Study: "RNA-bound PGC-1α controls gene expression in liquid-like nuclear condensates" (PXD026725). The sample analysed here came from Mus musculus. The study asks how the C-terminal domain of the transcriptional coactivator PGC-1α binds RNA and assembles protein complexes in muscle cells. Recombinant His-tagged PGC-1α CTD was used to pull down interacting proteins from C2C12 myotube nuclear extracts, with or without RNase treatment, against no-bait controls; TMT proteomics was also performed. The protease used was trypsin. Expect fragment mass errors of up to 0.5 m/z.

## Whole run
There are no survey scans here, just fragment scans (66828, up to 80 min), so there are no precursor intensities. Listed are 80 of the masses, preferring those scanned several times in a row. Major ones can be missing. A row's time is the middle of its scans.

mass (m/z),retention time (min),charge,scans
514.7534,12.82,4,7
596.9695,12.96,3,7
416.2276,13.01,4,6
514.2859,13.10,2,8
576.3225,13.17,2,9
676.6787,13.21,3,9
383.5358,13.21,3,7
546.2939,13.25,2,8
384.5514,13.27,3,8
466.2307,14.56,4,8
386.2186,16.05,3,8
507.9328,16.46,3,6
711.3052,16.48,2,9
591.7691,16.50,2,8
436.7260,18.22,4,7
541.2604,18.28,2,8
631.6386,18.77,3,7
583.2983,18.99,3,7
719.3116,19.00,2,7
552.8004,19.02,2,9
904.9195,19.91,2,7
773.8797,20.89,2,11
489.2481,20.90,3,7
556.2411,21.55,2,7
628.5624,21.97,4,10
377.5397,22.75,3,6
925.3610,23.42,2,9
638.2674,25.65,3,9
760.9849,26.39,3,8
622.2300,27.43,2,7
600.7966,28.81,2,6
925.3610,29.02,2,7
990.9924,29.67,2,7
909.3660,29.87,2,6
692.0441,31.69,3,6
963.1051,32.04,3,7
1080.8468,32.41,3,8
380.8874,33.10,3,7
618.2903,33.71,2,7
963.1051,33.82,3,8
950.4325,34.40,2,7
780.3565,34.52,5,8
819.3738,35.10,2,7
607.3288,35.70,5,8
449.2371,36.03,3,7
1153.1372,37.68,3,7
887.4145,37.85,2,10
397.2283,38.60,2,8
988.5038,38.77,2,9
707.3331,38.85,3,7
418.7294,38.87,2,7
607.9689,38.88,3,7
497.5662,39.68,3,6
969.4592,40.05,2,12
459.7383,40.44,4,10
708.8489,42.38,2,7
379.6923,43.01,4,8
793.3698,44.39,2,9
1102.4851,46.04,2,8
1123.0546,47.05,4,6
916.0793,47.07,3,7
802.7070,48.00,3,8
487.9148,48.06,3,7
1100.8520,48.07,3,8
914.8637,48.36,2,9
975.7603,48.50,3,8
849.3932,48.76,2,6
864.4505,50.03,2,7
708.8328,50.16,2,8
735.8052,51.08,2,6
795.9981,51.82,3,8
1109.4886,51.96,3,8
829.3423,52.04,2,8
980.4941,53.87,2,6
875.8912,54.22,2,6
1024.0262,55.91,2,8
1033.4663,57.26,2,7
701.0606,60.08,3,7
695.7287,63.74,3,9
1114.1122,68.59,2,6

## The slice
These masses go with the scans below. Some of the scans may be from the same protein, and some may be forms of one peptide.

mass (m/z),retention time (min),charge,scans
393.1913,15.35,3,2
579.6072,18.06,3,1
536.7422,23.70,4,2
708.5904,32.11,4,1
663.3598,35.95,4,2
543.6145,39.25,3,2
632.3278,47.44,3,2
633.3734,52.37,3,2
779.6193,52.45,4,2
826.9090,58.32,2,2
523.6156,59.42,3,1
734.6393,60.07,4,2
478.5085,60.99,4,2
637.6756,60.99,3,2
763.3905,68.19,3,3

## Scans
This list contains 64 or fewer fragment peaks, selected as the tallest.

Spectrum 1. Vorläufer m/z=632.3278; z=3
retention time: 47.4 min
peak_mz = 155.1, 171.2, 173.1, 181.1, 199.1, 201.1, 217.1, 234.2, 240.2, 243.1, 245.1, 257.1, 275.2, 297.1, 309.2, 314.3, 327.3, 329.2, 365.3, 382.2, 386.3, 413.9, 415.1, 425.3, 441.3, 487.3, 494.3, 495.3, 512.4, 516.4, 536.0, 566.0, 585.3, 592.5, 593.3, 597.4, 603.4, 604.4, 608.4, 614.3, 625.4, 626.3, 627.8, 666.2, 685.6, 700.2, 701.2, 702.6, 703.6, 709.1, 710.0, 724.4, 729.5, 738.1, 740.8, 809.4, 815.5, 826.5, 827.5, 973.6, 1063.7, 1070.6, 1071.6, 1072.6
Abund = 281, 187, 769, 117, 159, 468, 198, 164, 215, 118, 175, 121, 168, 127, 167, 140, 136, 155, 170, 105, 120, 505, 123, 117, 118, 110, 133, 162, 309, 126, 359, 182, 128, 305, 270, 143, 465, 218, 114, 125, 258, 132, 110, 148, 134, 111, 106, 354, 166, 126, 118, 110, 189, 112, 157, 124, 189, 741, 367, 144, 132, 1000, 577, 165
Top candidate: AEPTQNALPFPHSSAISK [probable, 90%]
From: a variant or close relative of Homer protein homolog 1 (Homer1, Q9Z2Y3)
Interpreted peaks:
mz,ion
173.1,a2+
201.1,b2+
234.2,y2+
365.3,y7++
413.9,y8++
487.3,y9++ or y5-H2O+
536.0,y10++
592.5,y6+ or y11++
729.5,y7+
826.5,y8+
827.5,y8+ iso1
973.6,y9+
1070.6,y10+
1071.6,y10+ iso1

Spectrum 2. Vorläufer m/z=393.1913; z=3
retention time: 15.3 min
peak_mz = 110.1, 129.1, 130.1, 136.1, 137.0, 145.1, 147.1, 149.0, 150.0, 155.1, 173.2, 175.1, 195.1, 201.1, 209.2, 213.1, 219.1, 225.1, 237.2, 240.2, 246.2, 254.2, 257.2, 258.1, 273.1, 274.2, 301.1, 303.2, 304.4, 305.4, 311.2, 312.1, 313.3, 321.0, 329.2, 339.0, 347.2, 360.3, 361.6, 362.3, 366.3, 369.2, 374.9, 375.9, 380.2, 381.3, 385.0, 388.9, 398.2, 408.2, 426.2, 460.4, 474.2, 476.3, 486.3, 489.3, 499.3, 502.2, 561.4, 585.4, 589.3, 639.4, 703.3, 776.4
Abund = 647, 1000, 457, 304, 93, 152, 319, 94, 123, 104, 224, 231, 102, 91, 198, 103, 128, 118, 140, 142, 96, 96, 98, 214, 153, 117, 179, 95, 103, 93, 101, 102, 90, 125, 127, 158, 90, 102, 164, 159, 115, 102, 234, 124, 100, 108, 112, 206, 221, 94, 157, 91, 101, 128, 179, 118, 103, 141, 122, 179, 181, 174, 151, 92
Top candidate: LSGGSHYNSQK [confident, 99%]
From: Protein FAM76A (Fam76a, Q922G2)
Interpreted peaks:
mz,ion
110.1,Imm-H
129.1,y1-H2O+
136.1,Imm-Y
147.1,y1+
173.2,a2+
201.1,b2+
240.2,b3-H2O+
258.1,b3+
362.3,y3+
388.9,y6++
476.3,y4+
489.3,y9++
639.4,y5+
776.4,y6+

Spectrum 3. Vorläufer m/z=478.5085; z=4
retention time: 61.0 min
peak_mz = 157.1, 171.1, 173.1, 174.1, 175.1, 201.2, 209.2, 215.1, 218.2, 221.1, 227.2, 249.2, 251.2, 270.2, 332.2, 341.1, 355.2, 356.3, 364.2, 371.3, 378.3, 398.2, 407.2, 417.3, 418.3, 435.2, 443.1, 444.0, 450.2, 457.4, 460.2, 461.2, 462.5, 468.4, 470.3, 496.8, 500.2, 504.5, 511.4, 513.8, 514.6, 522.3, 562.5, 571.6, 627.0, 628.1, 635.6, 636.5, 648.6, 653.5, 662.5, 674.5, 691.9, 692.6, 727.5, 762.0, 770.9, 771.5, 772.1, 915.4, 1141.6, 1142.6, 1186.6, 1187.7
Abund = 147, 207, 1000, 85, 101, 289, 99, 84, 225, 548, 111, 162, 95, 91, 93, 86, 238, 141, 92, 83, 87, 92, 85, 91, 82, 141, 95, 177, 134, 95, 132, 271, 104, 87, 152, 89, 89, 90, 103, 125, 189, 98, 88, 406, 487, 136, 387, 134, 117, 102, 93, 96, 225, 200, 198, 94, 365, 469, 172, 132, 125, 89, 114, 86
Top candidate: GLSLSALQDLC(+57.02)RELHAK [confident, 99%]
From: Troponin I, slow skeletal muscle (Tnni1, Q9WUZ5)
Interpreted peaks:
mz,ion
171.1,b2+
201.2,y2-NH3+
218.2,y2+
355.2,y3+
371.3,b4+
443.1,b9++
457.4,y7++
468.4,y4+
500.2,b10++
511.4,b6-H2O+
513.8,y8++
571.6,y9++
635.6,y10++
691.9,y11++
727.5,y12++
770.9,y13++
1141.6,y9+
1142.6,y9+ iso1

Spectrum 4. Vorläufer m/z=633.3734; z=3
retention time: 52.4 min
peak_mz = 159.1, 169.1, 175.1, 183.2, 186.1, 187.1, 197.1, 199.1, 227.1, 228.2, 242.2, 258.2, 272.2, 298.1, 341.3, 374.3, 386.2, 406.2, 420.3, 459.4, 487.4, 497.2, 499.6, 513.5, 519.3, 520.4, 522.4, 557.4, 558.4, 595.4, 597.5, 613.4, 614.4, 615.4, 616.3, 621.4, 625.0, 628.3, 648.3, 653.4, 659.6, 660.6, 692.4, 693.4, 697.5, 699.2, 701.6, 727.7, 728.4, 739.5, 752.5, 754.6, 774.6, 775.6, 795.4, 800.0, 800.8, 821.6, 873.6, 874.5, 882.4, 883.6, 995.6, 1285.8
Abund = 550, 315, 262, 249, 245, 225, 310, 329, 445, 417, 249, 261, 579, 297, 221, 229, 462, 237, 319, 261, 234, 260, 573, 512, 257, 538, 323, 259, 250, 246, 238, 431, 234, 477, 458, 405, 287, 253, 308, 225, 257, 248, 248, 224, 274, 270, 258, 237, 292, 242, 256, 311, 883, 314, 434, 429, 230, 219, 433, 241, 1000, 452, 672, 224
Top candidate: unassigned

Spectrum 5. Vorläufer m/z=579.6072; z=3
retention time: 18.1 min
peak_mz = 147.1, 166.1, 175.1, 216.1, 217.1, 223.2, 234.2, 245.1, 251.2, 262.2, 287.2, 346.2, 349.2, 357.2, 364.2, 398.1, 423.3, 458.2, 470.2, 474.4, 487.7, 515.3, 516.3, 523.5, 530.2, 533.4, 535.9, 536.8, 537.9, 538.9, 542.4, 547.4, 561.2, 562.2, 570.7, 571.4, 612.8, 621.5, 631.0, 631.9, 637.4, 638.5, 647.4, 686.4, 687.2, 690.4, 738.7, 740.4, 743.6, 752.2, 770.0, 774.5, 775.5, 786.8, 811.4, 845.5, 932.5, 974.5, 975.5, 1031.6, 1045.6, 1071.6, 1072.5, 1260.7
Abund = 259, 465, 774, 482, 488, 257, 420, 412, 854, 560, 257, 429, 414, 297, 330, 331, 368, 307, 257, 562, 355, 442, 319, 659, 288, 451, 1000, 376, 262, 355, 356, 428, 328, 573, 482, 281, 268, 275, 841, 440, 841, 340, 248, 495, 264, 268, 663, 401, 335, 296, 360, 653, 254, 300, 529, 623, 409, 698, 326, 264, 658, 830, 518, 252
Top candidate: FNSQSQAEAHYKGNR [confident, 99%]
From: Zinc finger protein 385A (Znf385a, Q8VD12)
Interpreted peaks:
mz,ion
175.1,y1+
234.2,a2+
262.2,b2+
346.2,y3+
349.2,b3+
423.3,y7++
474.4,y4+
487.7,y8++
523.5,y9++
631.0,y11++
637.4,y5+
638.5,y5+ iso1
738.7,y13++
774.5,y6+
775.5,y6+ iso1
845.5,y7+
974.5,y8+
975.5,y8+ iso1
1045.6,y9+
1260.7,y11+

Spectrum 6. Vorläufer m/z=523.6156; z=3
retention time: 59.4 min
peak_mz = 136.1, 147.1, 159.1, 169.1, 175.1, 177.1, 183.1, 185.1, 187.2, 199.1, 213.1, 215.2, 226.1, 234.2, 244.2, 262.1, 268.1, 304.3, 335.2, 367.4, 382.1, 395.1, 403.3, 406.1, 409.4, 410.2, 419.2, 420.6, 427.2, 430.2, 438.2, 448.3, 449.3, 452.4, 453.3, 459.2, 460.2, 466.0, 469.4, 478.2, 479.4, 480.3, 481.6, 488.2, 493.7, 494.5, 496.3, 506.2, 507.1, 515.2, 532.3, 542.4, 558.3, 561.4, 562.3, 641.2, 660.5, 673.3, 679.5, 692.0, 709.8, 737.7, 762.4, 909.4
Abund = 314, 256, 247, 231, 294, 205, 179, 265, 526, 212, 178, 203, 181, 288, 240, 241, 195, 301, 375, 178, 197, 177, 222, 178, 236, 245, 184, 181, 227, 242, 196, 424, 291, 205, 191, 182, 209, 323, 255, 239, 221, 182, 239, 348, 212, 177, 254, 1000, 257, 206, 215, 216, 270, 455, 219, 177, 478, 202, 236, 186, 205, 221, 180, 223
Top candidate: KENEGFGFVILTSK [confident, 99%]
From: Membrane-associated guanylate kinase, WW and PDZ domain-containing protein 3 (Magi3, Q9EQJ9)
Interpreted peaks:
mz,ion
147.1,y1+
234.2,y2+
335.2,y3+
430.2,y4-H2O+
448.3,y4+
506.2,y9++
558.3,b5+
561.4,y5+
562.3,y5+ iso1
660.5,y6+
762.4,b7+
909.4,b8+

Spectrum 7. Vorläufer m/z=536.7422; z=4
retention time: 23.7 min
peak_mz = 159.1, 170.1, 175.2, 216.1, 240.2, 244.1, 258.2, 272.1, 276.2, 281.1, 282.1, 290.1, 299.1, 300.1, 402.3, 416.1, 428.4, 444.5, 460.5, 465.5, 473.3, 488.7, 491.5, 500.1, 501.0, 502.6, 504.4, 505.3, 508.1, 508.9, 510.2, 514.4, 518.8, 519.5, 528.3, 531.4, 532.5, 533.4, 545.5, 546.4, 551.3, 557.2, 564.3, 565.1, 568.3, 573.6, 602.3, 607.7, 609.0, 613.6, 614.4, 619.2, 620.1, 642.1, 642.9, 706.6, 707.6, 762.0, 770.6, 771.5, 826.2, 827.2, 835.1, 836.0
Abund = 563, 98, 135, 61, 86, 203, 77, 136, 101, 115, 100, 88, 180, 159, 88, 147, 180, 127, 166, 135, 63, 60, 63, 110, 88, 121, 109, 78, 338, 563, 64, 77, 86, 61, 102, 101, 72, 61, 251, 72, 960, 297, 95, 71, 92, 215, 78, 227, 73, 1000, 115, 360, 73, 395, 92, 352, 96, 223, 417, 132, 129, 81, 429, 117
Top candidate: EC(+57.02)WEQEHEEREAEKVR [confident, 99%]
From: Troponin I, slow skeletal muscle (Tnni1, Q9WUZ5)
Interpreted peaks:
mz,ion
159.1,Imm-W
175.2,y1+
272.1,b2-H2O+
290.1,b2+
402.3,y3+
428.4,y10+++
444.5,y7++
508.9,y8++
531.4,y4+
557.2,y13+++
573.6,y9++
602.3,y5+
619.2,y14+++
642.1,y10++
706.6,y11++
770.6,y12++
835.1,y13++

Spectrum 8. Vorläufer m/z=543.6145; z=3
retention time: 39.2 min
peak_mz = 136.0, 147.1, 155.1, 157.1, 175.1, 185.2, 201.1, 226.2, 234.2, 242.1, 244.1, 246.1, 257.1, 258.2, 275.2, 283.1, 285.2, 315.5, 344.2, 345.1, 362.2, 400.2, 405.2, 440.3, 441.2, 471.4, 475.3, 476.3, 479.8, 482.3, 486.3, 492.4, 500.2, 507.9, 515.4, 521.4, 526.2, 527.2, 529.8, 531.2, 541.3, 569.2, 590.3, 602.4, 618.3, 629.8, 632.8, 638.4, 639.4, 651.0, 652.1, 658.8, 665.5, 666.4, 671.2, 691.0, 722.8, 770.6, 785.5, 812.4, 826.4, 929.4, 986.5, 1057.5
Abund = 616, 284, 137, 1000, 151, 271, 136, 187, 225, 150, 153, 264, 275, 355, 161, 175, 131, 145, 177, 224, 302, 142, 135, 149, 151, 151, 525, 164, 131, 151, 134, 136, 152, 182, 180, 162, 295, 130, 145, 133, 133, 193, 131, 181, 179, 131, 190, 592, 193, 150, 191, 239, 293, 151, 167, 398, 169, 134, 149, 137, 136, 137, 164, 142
Top candidate: VNDKSVGGSFYLQSK [confident, 99%]
From: Mitochondrial import inner membrane translocase subunit TIM16 (Pam16, Q9CQV1)
Interpreted peaks:
mz,ion
136.0,Imm-Y
147.1,y1+
234.2,y2+
344.2,y3-H2O+
345.1,y3-NH3+
362.2,y3+
475.3,y4+
476.3,y4+ iso1
638.4,y5+
639.4,y5+ iso1
651.0,y12++
785.5,y6+
826.4,b9-H2O+
986.5,y9+

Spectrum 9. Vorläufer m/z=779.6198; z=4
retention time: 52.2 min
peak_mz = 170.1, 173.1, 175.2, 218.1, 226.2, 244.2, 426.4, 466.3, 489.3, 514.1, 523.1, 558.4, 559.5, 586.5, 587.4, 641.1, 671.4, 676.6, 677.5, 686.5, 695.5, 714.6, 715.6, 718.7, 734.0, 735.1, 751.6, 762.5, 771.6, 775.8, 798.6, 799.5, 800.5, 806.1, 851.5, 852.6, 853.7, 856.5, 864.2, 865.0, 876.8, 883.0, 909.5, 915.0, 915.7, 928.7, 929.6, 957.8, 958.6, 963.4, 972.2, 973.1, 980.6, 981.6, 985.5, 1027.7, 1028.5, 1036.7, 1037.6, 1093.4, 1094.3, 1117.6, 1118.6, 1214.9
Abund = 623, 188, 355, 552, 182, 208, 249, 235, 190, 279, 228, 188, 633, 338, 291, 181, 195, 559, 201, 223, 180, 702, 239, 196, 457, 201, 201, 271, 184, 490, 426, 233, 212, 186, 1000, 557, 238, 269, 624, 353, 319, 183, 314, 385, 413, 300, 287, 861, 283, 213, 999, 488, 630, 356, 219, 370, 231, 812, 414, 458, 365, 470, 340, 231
Top candidate: unassigned

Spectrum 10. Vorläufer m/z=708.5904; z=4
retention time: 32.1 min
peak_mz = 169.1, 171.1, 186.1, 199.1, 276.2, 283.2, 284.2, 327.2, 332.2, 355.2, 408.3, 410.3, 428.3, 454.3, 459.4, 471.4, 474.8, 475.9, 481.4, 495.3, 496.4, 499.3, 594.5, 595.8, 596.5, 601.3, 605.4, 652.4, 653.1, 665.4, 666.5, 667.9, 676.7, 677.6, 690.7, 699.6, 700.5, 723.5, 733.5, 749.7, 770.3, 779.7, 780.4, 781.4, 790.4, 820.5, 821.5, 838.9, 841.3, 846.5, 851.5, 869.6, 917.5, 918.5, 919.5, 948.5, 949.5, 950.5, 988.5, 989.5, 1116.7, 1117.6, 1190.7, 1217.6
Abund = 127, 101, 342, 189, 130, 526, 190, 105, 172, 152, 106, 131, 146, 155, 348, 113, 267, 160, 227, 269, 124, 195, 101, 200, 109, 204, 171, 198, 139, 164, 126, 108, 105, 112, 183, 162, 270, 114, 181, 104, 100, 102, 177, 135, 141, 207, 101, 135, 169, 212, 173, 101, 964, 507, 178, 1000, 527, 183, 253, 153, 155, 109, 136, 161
Top candidate: FYGKNSSYAHGGLDSNGKPADAVYGQK [probable, 90%]
From: Ras GTPase-activating protein-binding protein 1 (G3bp1, P97855)
Interpreted peaks:
mz,ion
283.2,a2+
332.2,y3+
495.3,y4+
594.5,y5+
665.4,y6+
667.9,y13++
749.7,b14++
780.4,y7+
838.9,y17++
851.5,y8+
869.6,b17-H2O++
948.5,y9+
949.5,y9+ iso1
1116.7,y11-NH3+
1117.6,y11-NH3+ iso1

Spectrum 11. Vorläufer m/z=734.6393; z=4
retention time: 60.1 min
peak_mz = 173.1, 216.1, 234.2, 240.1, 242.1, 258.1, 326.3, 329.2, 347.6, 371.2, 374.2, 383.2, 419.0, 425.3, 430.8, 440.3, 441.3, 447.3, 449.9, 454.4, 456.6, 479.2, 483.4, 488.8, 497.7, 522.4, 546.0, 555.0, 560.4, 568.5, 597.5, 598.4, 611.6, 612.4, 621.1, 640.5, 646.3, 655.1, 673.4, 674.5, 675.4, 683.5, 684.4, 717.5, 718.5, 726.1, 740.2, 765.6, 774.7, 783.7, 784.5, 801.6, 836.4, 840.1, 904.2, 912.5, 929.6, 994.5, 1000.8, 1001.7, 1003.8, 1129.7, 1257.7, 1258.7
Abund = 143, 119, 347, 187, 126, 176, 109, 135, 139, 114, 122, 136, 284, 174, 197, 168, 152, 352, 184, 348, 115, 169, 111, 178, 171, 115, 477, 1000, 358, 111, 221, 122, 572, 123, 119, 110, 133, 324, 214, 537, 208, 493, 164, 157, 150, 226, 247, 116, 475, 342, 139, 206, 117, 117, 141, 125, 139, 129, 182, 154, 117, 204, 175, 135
Top candidate: GRAGHQSAAASNLSGLSLQEAQQILNVSK [confident, 99%]
From: Mitochondrial import inner membrane translocase subunit TIM16 (Pam16, Q9CQV1)
Interpreted peaks:
mz,ion
234.2,y2+
240.1,b5++
383.2,b8++
419.0,b9++
447.3,y4+
454.4,b10++
479.2,b5+
555.0,b12++
560.4,y5+
611.6,b13++
655.1,b14++
673.4,y6+
674.5,b15-H2O++
683.5,b15++
740.2,b16++
774.7,b17-H2O++
783.7,b17++
801.6,y7+
836.4,b9+
840.1,b18++
904.2,b19++
912.5,y8-NH3+
929.6,y8+
994.5,b11+
1000.8,y9+
1129.7,y10+
1257.7,y11+
1258.7,y11+ iso1

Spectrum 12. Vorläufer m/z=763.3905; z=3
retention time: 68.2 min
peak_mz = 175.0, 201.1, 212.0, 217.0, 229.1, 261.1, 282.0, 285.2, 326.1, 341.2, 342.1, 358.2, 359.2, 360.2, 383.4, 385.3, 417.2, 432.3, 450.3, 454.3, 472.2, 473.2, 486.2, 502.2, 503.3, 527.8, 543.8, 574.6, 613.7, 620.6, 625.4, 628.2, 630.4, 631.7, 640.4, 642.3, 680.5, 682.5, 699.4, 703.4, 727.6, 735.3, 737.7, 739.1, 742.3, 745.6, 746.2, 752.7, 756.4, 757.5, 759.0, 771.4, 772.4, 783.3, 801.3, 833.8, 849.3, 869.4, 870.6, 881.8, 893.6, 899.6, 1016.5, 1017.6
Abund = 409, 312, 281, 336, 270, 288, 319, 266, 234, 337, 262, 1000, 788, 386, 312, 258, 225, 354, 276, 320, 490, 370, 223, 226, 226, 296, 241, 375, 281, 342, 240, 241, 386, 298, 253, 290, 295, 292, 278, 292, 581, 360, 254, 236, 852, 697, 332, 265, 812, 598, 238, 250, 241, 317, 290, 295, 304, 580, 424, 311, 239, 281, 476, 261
Top candidate: no peptide assigned

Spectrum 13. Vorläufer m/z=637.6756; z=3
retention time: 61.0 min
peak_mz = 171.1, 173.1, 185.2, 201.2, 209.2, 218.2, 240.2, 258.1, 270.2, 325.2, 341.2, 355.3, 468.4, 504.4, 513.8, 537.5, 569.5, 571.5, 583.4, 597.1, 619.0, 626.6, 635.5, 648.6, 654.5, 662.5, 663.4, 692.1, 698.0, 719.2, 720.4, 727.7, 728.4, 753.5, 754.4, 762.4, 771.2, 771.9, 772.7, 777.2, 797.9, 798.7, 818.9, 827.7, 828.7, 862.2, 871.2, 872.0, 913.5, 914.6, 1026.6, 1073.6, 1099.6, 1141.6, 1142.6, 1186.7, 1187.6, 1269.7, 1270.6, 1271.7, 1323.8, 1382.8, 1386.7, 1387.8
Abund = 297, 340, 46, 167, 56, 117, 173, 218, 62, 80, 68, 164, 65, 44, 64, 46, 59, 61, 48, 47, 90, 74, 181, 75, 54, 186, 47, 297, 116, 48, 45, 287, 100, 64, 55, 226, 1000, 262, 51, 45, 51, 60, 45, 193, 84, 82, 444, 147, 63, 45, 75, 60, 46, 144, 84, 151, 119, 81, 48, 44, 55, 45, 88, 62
The same neutral mass as scan 3, at another charge and at about the same time. Recurring here: scan 3's y3+, y4+, y8++, y9+, y10++, y11++, y12++ and y13++.
Top candidate: GLSLSALQDLC(+57.02)RELHAK [confident, 99%]
From: Troponin I, slow skeletal muscle (Tnni1, Q9WUZ5)
Interpreted peaks:
mz,ion
171.1,b2+
201.2,y2-NH3+
218.2,y2+
240.2,b3-H2O+
258.1,b3+
355.3,y3+
468.4,y4+
513.8,y8++
619.0,y16+++
635.5,y10++
692.1,y11++
727.7,y12++
753.5,y6+
771.2,y13++
827.7,y14++
871.2,y15++
913.5,y7+
914.6,y7+ iso1
1026.6,y8+
1141.6,y9+
1142.6,y9+ iso1
1269.7,y10+
1270.6,y10+ iso1
1382.8,y11+

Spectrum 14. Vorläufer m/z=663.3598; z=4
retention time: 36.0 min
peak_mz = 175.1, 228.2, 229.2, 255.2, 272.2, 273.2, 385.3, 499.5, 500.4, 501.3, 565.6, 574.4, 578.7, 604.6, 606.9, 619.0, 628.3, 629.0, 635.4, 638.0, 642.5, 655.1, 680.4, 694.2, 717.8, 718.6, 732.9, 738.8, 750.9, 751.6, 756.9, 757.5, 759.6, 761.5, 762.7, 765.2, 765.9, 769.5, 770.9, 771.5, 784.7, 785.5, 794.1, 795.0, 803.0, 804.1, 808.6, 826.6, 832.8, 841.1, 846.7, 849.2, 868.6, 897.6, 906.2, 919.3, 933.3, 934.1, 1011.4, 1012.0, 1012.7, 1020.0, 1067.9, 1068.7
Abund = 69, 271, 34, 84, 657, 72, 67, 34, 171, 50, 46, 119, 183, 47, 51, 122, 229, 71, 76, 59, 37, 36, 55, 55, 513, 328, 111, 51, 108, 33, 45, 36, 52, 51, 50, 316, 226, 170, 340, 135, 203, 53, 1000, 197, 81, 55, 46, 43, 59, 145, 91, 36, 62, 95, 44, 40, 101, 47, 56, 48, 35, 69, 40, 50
Top candidate: INIPPQRGPRPIREAGEPGDVEPR [probable, 90%]
From: Ras GTPase-activating protein-binding protein 1 (G3bp1, P97855)
Interpreted peaks:
mz,ion
175.1,y1+
228.2,b2+
255.2,y2-NH3+
272.2,y2+
500.4,y4+
501.3,y4+ iso1
578.7,y11++
628.3,b17+++
717.8,b20+++
750.9,b21+++
761.5,y14++
769.5,y7+
770.9,y21+++
794.1,b22+++
846.7,y23+++

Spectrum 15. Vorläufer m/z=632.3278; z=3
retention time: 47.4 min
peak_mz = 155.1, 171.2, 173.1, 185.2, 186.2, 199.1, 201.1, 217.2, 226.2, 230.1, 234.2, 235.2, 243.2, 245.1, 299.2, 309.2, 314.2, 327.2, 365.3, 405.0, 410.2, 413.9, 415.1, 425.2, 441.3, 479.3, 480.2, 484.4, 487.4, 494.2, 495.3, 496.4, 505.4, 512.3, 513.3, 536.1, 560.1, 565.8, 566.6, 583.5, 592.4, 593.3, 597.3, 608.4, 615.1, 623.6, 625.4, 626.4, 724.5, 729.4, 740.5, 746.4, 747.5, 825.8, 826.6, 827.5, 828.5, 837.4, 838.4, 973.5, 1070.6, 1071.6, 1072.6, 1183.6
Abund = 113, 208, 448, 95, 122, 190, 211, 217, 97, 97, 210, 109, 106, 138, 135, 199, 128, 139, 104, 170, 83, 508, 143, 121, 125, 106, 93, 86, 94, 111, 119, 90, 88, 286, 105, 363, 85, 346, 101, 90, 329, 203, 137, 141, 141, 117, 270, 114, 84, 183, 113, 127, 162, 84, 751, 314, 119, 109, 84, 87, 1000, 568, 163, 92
Same precursor as scan 1 and at about the same time. Shared peaks include that scan's y2+, y7+, y7++, y8+, y8++, y9+, y10+ and y10++.
Top candidate: AEPTQNALPFPHSSAISK [confident, 99%]
From: a variant or close relative of Homer protein homolog 1 (Homer1, Q9Z2Y3)
Interpreted peaks:
mz,ion
173.1,a2+
201.1,b2+
217.2,y2-NH3+
234.2,y2+
365.3,y7++
413.9,y8++
487.4,y9++ or y5-H2O+
505.4,y5+
536.1,y10++
565.8,y16+++
592.4,y6+ or y11++
729.4,y7+
826.6,y8+
827.5,y8+ iso1
973.5,y9+
1070.6,y10+
1071.6,y10+ iso1
1183.6,y11+

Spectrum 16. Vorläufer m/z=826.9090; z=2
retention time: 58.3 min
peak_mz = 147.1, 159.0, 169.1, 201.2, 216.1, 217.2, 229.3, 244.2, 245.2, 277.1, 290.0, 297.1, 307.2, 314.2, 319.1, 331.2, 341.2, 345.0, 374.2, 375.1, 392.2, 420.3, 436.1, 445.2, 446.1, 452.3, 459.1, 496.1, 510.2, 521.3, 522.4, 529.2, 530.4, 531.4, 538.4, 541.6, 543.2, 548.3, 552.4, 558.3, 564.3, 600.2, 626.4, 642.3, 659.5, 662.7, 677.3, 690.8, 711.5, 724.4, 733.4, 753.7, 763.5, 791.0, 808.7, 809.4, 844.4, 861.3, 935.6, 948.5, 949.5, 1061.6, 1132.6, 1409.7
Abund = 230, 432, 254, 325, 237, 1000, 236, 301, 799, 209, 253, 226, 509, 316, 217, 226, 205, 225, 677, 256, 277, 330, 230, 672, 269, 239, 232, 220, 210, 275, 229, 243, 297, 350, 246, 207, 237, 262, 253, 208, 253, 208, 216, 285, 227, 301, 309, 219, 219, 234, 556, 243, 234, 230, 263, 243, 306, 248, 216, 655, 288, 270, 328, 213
Top candidate: FPFEALSQGQQLC(+57.02)K [confident, 99%]
From: Protein FAM76A (Fam76a, Q922G2)
Interpreted peaks:
mz,ion
147.1,y1+
217.2,a2+
245.2,b2+
307.2,y2+
374.2,b3-H2O+
392.2,b3+
420.3,y3+
521.3,b4+
531.4,y9++
548.3,y4+
564.3,a5+
733.4,y6+
844.4,y7-NH3+
861.3,y7+
948.5,y8+
949.5,y8+ iso1
1061.6,y9+
1132.6,y10+

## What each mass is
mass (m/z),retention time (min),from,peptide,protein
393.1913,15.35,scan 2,LSGGSHYNSQK,Fam76a
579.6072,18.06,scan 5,FNSQSQAEAHYKGNR,Znf385a
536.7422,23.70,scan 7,EC(+57.02)WEQEHEEREAEKVR,Tnni1
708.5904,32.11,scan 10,FYGKNSSYAHGGLDSNGKPADAVYGQK,G3bp1
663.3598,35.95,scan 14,INIPPQRGPRPIREAGEPGDVEPR,G3bp1
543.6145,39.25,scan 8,VNDKSVGGSFYLQSK,Pam16
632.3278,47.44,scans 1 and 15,AEPTQNALPFPHSSAISK,a variant or close relative of Homer1
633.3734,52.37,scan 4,unlabelled,-
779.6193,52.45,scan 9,unlabelled,-
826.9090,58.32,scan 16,FPFEALSQGQQLC(+57.02)K,Fam76a
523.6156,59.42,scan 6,KENEGFGFVILTSK,Magi3
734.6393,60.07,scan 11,GRAGHQSAAASNLSGLSLQEAQQILNVSK,Pam16
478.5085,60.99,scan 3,GLSLSALQDLC(+57.02)RELHAK,Tnni1
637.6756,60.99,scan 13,GLSLSALQDLC(+57.02)RELHAK,Tnni1
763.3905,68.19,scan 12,unlabelled,-

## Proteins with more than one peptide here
- Scans 2 and 16: 2 peptides of Protein FAM76A (Fam76a, Q922G2). These scans cover residues 14-27 and 163-173 of its 307 residues.
- Scans 3, 7 and 13: 2 peptides of Troponin I, slow skeletal muscle (Tnni1, Q9WUZ5). These scans cover residues 28-43 and 56-72 of its 187 residues.
- Scans 8 and 11: 2 peptides of Mitochondrial import inner membrane translocase subunit TIM16 (Pam16, Q9CQV1). These scans cover residues 39-67 and 83-97 of its 125 residues.
- Scans 10 and 14: 2 peptides of Ras GTPase-activating protein-binding protein 1 (G3bp1, P97855). These scans cover residues 33-59 and 306-329 of its 465 residues.